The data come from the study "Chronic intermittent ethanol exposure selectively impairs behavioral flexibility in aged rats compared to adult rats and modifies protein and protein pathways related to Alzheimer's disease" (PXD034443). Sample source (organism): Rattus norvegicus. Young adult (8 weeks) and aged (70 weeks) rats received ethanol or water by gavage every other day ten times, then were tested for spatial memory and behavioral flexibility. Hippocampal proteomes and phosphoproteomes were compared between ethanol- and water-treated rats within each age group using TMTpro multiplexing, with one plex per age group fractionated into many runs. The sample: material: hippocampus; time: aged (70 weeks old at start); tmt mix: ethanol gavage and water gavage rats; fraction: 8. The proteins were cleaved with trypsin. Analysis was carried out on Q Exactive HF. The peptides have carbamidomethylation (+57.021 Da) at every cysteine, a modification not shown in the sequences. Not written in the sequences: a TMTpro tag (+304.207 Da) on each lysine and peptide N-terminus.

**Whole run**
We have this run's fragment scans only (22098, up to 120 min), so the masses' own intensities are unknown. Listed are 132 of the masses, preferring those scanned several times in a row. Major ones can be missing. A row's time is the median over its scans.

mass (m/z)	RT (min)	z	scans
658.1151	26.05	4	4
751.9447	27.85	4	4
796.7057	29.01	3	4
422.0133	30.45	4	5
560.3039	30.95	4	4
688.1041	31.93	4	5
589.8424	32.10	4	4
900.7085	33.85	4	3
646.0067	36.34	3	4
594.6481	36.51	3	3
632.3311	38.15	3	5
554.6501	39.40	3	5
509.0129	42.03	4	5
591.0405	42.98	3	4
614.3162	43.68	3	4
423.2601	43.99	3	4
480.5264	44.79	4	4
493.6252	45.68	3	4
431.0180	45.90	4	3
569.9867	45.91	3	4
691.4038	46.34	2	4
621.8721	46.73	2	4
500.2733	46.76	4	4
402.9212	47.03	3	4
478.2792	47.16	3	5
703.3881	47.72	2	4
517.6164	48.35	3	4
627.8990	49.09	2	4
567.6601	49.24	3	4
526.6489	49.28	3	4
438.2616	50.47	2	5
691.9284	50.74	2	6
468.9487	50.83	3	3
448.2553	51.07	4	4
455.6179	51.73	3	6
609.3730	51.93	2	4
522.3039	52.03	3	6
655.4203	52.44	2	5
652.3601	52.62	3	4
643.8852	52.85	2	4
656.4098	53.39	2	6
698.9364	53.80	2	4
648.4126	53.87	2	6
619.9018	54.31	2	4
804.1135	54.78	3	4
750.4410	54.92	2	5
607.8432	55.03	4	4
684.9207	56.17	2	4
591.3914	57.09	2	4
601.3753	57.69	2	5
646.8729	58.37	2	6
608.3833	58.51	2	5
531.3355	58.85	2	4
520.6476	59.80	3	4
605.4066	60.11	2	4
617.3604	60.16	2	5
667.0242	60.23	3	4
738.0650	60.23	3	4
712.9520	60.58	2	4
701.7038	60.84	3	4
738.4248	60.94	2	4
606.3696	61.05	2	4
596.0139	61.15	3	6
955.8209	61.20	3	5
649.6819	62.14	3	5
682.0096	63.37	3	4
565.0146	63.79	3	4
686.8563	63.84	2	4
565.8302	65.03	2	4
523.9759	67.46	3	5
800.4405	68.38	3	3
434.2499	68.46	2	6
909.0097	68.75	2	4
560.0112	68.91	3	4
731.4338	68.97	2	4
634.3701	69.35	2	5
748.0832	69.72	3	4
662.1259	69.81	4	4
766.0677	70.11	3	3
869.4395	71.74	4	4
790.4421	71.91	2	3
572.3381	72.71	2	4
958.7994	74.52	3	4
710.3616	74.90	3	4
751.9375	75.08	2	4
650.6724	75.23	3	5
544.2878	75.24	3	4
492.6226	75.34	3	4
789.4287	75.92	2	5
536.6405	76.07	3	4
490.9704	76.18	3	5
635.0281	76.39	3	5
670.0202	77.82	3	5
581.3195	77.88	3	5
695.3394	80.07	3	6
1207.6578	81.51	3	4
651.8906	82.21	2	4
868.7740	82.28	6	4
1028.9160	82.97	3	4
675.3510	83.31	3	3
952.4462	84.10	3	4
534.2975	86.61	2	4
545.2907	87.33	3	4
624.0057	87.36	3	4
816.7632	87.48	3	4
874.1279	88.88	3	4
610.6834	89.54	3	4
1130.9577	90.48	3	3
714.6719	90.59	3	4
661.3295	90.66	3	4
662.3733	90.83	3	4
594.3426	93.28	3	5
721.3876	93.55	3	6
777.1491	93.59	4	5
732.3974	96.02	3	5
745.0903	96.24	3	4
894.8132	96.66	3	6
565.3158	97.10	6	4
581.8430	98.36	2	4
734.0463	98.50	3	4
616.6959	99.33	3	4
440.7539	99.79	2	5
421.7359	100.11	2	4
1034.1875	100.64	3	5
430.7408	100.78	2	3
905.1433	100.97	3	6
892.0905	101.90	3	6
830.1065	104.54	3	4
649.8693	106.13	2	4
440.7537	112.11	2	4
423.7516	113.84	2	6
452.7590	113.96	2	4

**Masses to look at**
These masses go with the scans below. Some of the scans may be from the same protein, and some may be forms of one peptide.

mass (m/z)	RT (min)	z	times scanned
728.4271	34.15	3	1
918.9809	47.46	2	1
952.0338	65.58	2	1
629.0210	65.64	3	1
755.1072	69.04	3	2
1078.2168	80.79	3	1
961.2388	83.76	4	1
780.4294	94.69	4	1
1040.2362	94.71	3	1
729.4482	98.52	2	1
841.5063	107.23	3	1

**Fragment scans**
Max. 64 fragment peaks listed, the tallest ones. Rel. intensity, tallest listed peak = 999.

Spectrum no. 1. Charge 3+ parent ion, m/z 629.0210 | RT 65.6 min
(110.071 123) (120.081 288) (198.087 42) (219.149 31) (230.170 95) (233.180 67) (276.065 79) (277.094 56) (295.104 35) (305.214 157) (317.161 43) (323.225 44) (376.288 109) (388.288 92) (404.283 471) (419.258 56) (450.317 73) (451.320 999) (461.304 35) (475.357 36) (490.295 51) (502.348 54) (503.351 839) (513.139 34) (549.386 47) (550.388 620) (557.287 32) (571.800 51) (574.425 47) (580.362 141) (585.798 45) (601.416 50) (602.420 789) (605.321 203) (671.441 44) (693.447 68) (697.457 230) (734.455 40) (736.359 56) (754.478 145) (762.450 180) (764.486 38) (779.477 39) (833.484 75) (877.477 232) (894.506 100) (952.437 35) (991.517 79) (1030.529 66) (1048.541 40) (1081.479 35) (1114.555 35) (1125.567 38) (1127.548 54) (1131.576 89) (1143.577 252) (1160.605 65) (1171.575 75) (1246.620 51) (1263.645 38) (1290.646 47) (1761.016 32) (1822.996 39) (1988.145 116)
What it could be:
1) VVVCDNGT(-h2o)GFVK 0.90
Annotated peaks: 451.32 is y1, 503.35 is b2, 602.42 is b3, 550.39 is y2, 404.28 is b1, 120.08 is imm F, 877.48 is b5, 697.46 is y3, 762.45 is b4, 305.21 is cleaved tag, 754.48 is y4, 376.29 is a1, 1131.58 is b8, 276.07 is internal-CD, 991.52 is b6, 1171.58 is b9-NH3, 1030.53 is b7-H2O, 419.26 is y5(2+), 574.43 is a3, 198.09 is internal-GT(-h2o)G, 734.46 is a4, 1048.54 is b7, 475.36 is a2, 1114.56 is b8-NH3

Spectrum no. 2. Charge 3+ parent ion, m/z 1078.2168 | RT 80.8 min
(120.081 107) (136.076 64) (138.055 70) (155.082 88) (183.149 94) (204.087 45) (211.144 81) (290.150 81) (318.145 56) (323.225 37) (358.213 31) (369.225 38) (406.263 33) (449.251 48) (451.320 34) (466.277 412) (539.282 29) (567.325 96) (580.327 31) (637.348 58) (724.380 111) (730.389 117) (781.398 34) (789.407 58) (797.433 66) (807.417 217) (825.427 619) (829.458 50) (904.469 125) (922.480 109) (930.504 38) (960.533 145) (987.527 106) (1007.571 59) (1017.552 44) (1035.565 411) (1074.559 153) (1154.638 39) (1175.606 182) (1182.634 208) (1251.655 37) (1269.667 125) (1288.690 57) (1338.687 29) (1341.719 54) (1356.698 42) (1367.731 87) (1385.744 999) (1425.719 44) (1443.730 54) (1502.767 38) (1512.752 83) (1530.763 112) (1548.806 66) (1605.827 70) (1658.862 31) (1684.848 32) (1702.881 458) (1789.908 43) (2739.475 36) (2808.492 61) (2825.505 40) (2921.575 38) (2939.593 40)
What it could be:
1) TSSGSTPLFSSSSPGYPLTSGTVYTPPPR 0.99
Annotated peaks: 1385.74 is y13, 825.43 is b6, 1702.88 is y16, 466.28 is y4, 1035.57 is b8, 807.42 is b6-H2O, 1182.63 is b9, 1175.61 is y11, 1074.56 is y10, 1269.67 is b10, 904.47 is b7-H2O, 730.39 is y6, 1530.76 is b13, 724.38 is b5, 922.48 is b7, 120.08 is imm F, 987.53 is y9, 567.33 is y5, 183.15 is internal-PL-CO, 155.08 is internal-PG, 1367.73 is y13-H2O, 1512.75 is b13-H2O, 211.14 is internal-PL, 1605.83 is y15, 797.43 is a6, 1548.81 is y14, 136.08 is imm Y, 1007.57 is a8, 637.35 is b4, 1288.69 is y12, 318.15 is internal-PGY, 1443.73 is b12, 829.46 is y7, 449.25 is y4-NH3, 1425.72 is b12-H2O, 1017.55 is b8-H2O, 1789.91 is y17, 1356.70 is b11, 1154.64 is a9, 930.50 is y8, 1502.77 is a13, 369.23 is y3, 1251.66 is b10-H2O, 406.26 is b1, 1684.85 is b15, 358.21 is internal-PLF, 580.33 is b3, 1338.69 is b11-H2O

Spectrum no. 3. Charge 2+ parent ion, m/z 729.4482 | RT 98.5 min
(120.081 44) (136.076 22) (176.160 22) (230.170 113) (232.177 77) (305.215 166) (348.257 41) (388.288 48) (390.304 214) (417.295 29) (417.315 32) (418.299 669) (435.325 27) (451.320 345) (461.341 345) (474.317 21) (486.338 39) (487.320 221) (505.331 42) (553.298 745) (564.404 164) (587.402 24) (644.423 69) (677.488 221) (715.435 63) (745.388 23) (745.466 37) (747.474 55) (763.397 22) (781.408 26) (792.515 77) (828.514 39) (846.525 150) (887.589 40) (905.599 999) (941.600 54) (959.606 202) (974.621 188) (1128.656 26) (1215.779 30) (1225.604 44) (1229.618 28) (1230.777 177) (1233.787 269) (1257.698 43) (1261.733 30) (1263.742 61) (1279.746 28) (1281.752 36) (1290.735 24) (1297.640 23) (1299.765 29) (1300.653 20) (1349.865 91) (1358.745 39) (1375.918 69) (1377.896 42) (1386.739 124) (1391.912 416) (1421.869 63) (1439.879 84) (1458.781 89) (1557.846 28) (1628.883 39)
What it could be:
1) M(ox)TIDLLK 0.99
Annotated peaks: 905.60 is y5, 553.30 is b2, 451.32 is y1, 677.49 is y3, 305.22 is cleaved tag, 564.40 is y2, 792.52 is y4, 887.59 is y5-H2O, 781.41 is b4, 763.40 is b4-H2O

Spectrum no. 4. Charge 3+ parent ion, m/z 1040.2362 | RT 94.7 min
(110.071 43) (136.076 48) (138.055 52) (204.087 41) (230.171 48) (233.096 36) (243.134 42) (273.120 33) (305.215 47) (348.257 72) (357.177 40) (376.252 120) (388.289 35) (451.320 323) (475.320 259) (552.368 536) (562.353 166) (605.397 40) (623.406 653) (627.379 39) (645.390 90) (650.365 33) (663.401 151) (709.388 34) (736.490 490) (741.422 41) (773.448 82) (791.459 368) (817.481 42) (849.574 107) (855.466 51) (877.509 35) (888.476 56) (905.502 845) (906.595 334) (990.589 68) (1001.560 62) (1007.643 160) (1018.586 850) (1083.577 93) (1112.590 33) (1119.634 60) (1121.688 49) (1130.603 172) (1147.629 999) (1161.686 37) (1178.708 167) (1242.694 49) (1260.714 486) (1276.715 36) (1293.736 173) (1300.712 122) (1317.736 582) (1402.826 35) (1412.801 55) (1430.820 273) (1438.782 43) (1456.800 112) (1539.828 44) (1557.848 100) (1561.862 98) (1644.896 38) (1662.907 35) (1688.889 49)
What it could be:
1) AVSTQNLELGLMTYDGNTGLLATK 0.99
Annotated peaks: 1147.63 is b8, 1018.59 is b7, 905.50 is b6, 623.41 is y3, 1317.74 is b10, 552.37 is y2, 736.49 is y4, 1260.71 is b9, 791.46 is b5, 906.60 is y6, 451.32 is y1, 1430.82 is b11, 475.32 is b2, 1293.74 is y10, 1130.60 is b8-NH3, 1178.71 is y9, 562.35 is b3, 1007.64 is y7, 663.40 is b4, 1300.71 is b10-NH3, 376.25 is b1, 1456.80 is y11, 849.57 is y5, 1557.85 is y12, 1561.86 is b12, 645.39 is b4-H2O, 773.45 is b5-H2O, 348.26 is a1, 990.59 is a7, 1001.56 is b7-NH3, 1119.63 is a8, 888.48 is b6-NH3, 1412.80 is b11-H2O, 1242.69 is b9-H2O, 1688.89 is y13, 1121.69 is y8, 136.08 is imm Y, 305.22 is cleaved tag, 1539.83 is y12-H2O, 1438.78 is y11-H2O, 243.13 is internal-LE, 357.18 is internal-NLE, 605.40 is y3-H2O, 1644.90 is b13-H2O, 1161.69 is y9-NH3, 233.10 is internal-MT, 1276.72 is y10-NH3, 877.51 is a6, 1402.83 is a11, 1662.91 is b13, 273.12 is internal-GNT

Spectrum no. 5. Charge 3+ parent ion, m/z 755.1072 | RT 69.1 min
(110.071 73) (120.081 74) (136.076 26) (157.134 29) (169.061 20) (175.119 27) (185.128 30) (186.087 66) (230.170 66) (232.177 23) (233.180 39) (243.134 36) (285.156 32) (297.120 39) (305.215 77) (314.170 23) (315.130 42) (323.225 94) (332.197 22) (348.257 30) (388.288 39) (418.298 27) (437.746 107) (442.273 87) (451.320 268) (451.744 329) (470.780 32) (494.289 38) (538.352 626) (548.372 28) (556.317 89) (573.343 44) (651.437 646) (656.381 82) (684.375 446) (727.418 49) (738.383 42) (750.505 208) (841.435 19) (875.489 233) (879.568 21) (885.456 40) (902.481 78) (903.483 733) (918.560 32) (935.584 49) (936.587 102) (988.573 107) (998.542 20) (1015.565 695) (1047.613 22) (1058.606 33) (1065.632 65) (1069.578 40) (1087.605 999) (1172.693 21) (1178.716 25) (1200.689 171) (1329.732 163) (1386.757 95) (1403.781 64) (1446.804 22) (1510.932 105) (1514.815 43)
What it could be:
1) HNQAFLALEGQVISK 0.99
Annotated peaks: 1015.57 is b6, 651.44 is y3, 538.35 is y2, 684.38 is b3, 451.74 is b5(2+), 451.32 is y1, 750.51 is y4, 556.32 is b2, 442.27 is b1, 656.38 is a3, 902.48 is b5, 305.22 is cleaved tag, 120.08 is imm F, 110.07 is imm H, 186.09 is internal-GQ, 935.58 is y6, 738.38 is b4-NH3, 315.13 is internal-EGQ, 885.46 is b5-NH3, 1069.58 is b7-NH3, 297.12 is internal-EGQ-H2O, 243.13 is internal-LE, 285.16 is internal-GQV, 918.56 is y6-NH3, 185.13 is internal-LA, 157.13 is internal-LA-CO, 314.17 is internal-ALE, 332.20 is internal-AFL, 998.54 is b6-NH3

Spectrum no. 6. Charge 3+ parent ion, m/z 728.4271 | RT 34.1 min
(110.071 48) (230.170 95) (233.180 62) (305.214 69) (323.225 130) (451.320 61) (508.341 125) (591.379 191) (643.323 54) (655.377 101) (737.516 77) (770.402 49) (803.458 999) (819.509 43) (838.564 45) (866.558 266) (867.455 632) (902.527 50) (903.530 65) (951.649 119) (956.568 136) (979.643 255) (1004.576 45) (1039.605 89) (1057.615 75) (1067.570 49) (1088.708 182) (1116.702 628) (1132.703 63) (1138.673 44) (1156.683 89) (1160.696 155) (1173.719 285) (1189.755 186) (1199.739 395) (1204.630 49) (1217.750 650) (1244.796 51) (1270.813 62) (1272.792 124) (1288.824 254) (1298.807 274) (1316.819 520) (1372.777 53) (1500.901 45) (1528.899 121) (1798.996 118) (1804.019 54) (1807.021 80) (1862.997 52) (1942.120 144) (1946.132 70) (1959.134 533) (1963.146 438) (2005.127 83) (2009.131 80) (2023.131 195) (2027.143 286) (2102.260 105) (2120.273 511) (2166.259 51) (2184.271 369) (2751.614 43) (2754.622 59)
What it could be:
1) KEIHTVPDM(ox)GK 0.99
Annotated peaks: 803.46 is y5-CH4SO, 1217.75 is b5, 867.46 is y5, 1116.70 is b4, 1316.82 is b6, 1199.74 is b5-H2O, 1298.81 is b6-H2O, 866.56 is b2, 979.64 is b3, 1288.82 is a6, 591.38 is y3-CH4SO, 1189.76 is a5, 1088.71 is a4, 508.34 is y2, 1528.90 is b8, 951.65 is a3, 655.38 is y3, 737.52 is b1, 305.21 is cleaved tag, 451.32 is y1, 902.53 is y6-CH4SO, 1204.63 is y8, 1067.57 is y7, 770.40 is y4, 110.07 is imm H, 838.56 is a2, 1500.90 is a8

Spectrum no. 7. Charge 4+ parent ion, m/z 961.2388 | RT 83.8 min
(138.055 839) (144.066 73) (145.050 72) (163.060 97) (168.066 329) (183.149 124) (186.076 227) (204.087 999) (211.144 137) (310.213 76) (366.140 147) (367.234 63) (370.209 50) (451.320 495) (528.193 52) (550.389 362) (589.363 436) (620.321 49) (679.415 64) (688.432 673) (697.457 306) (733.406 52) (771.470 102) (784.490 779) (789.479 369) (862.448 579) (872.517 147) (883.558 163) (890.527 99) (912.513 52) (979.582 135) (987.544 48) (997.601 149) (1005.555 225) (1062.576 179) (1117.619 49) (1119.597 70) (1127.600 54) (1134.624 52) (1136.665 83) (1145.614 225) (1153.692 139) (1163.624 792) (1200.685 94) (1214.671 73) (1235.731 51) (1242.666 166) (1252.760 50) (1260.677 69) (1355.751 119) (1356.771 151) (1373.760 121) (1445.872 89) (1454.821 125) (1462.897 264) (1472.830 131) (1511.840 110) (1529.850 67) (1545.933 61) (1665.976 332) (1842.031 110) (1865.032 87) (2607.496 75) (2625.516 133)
What it could be: not identified

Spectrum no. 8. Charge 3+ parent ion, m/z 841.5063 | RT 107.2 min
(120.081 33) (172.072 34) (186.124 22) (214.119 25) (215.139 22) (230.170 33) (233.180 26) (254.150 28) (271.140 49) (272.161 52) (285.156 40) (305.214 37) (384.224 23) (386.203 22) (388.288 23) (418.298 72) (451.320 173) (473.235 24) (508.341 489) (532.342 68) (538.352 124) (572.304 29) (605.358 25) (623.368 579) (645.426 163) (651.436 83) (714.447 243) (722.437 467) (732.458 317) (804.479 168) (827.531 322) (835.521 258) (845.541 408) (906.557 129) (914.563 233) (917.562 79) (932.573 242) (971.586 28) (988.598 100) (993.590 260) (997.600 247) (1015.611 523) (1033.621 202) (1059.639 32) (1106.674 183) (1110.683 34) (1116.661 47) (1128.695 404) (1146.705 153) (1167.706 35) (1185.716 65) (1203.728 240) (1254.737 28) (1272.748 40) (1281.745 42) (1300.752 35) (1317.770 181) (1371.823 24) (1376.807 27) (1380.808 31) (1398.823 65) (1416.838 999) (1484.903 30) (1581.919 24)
What it could be:
1) INLSLSTLGNVISALVDGK 0.99
Annotated peaks: 1416.84 is b11, 623.37 is y3, 1015.61 is b7-H2O, 508.34 is y2, 722.44 is y4, 845.54 is b5, 1128.70 is b8-H2O, 827.53 is b5-H2O, 732.46 is b4, 993.59 is y7, 835.52 is y5, 714.45 is b4-H2O, 932.57 is b6, 1203.73 is b9, 914.56 is b6-H2O, 1033.62 is b7, 1106.67 is y8, 1317.77 is b10, 451.32 is y1, 645.43 is b3, 1146.71 is b8, 906.56 is y6, 418.30 is b1, 532.34 is b2, 1398.82 is b11-H2O, 1185.72 is b9-H2O, 272.16 is internal-TLG, 271.14 is internal-GNV, 285.16 is internal-LGN, 305.21 is cleaved tag, 1300.75 is b10-NH3, 172.07 is internal-GN, 254.15 is internal-TLG-H2O, 1376.81 is y11, 214.12 is internal-NV, 605.36 is y3-H2O, 384.22 is internal-LGNV, 386.20 is internal-TLGN, 186.12 is internal-NV-CO, 215.14 is internal-TL

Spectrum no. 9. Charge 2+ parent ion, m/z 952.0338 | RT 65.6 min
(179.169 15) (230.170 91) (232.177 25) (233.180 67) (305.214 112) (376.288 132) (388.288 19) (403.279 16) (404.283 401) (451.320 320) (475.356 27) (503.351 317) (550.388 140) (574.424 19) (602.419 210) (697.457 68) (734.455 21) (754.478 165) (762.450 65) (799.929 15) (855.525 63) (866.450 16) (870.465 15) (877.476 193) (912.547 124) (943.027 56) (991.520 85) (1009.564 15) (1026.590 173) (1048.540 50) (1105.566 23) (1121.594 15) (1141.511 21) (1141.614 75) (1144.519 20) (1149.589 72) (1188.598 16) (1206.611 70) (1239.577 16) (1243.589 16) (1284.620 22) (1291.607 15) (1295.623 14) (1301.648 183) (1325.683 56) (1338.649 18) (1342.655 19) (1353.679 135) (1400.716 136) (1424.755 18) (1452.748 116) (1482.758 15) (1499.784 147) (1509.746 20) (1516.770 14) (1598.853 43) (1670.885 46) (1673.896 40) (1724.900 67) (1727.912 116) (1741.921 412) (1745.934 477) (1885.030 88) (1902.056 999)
Compared with scan 1, the neutral mass is about 18.01 Da heavier. Shared peaks include that scan's b4, b5, b6, b7, y1, y2, y3 and y4. Moved by the same mass: that scan's b8 to 1149.59.
What it could be:
1) VVVCDNGTGFVK 0.99
Annotated peaks: 404.28 is b1, 451.32 is y1, 503.35 is b2, 602.42 is b3, 877.48 is b5, 1301.65 is y9, 1026.59 is y7, 754.48 is y4, 1499.78 is y11, 550.39 is y2, 1400.72 is y10, 1353.68 is b10, 376.29 is a1, 912.55 is y6, 1452.75 is b11, 305.21 is cleaved tag, 991.52 is b6, 1141.61 is y8, 1149.59 is b8, 1206.61 is b9, 697.46 is y3, 762.45 is b4, 855.53 is y5, 943.03 is precursor-H2O(2+), 1325.68 is a10, 1048.54 is b7, 475.36 is a2, 1284.62 is y9-NH3, 734.46 is a4, 574.42 is a3, 1424.76 is a11, 1188.60 is b9-H2O, 1121.59 is a8, 1009.56 is y7-NH3, 1482.76 is y11-NH3

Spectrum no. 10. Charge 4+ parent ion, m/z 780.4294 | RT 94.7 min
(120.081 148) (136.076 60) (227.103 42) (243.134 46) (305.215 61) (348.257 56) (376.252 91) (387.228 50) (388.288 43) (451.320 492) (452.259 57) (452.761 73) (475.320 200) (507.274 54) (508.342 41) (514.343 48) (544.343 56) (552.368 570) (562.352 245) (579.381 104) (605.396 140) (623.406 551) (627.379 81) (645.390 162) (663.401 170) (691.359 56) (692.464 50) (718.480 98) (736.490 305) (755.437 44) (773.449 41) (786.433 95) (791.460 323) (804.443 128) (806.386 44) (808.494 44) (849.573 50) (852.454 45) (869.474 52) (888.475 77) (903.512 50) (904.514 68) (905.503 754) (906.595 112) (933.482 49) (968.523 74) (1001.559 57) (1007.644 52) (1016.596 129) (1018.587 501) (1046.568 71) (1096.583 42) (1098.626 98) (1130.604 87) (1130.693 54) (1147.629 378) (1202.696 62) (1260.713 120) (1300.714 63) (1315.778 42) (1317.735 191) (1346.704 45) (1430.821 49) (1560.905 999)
Same neutral mass as scan 4, at another charge and at about the same time. The peaks in common include scan 4's b11, y1, y2, y3, y4, y5, y6 and y7.
What it could be:
1) AVSTQNLELGLMTYDGNTGLLATK 0.99
Annotated peaks: 905.50 is b6, 552.37 is y2, 623.41 is y3, 1018.59 is b7, 451.32 is y1, 1147.63 is b8, 791.46 is b5, 736.49 is y4, 562.35 is b3, 475.32 is b2, 1317.74 is b10, 663.40 is b4, 645.39 is b4-H2O, 605.40 is y3-H2O, 1260.71 is b9, 906.60 is y6, 718.48 is y4-H2O, 376.25 is b1, 1130.60 is b8-NH3, 888.48 is b6-NH3, 1300.71 is b10-NH3, 305.22 is cleaved tag, 136.08 is imm Y, 1001.56 is b7-NH3, 348.26 is a1, 544.34 is b3-H2O, 1007.64 is y7, 849.57 is y5, 1430.82 is b11, 243.13 is internal-LE, 773.45 is b5-H2O
Looks chimeric with: SDPSIVLLLQCDIQK, 3+, precursor 779.78. Ions: 507.27 is b2, 579.38 is y2, 691.36 is b4, 692.46 is y3, 804.44 is b5, 903.51 is b6, 1016.60 is b7

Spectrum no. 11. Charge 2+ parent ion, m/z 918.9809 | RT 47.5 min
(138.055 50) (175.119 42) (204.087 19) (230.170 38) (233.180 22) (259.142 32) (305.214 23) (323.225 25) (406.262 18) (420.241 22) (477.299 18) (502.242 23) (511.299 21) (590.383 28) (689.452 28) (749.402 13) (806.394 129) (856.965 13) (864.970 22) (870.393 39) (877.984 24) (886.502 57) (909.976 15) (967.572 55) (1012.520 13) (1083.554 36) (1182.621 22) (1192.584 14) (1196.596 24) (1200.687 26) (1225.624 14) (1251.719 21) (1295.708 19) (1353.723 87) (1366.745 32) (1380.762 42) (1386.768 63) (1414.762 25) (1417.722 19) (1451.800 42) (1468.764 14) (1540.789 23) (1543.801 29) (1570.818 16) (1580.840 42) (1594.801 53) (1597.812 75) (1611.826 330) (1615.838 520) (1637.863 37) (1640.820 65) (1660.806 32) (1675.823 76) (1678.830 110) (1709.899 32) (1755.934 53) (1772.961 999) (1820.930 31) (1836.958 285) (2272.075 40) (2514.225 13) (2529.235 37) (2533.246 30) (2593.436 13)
What it could be:
1) DKDNFWM(ox)TR 0.90
Annotated peaks: 1836.96 is precursor, 806.39 is y6-CH4SO, 1353.72 is y8-CH4SO, 1386.77 is a6, 967.57 is b3, 175.12 is y1, 870.39 is y6, 259.14 is y2-NH3, 1414.76 is b6, 305.21 is cleaved tag, 420.24 is b1, 1417.72 is y8, 909.98 is precursor-H2O(2+)

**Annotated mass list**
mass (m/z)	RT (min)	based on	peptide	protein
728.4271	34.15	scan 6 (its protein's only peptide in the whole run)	KEIHTVPDM(ox)GK	Ptpa (rests on one peptide)
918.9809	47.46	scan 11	DKDNFWM(ox)TR	Actr2
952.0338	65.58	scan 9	VVVCDNGTGFVK	Actr2
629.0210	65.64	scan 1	VVVCDNGT(-h2o)GFVK	Actr2
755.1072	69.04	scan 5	HNQAFLALEGQVISK	Tenm2
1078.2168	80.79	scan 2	TSSGSTPLFSSSSPGYPLTSGTVYTPPPR	Tenm2
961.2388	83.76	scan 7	unknown	-
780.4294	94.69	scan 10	AVSTQNLELGLMTYDGNTGLLATK	Tenm2
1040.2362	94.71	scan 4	AVSTQNLELGLMTYDGNTGLLATK	Tenm2
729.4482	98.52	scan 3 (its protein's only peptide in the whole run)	M(ox)TIDLLK	Olfactory receptor (A6HP27) (rests on one peptide)
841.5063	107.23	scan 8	INLSLSTLGNVISALVDGK	Kif3a

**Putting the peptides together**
- Scans 1, 9 and 11: 2 peptides of Actin-related protein 2 (Actr2, Q5M7U6). These scans cover residues 8-19 and 367-375 of its 394 residues.
- Scans 2, 4, 5 and 10: 3 peptides of Teneurin-2 (Tenm2, Q9R1K2). These scans cover residues 322-350, 1669-1692 and 2533-2547 of its 2774 residues.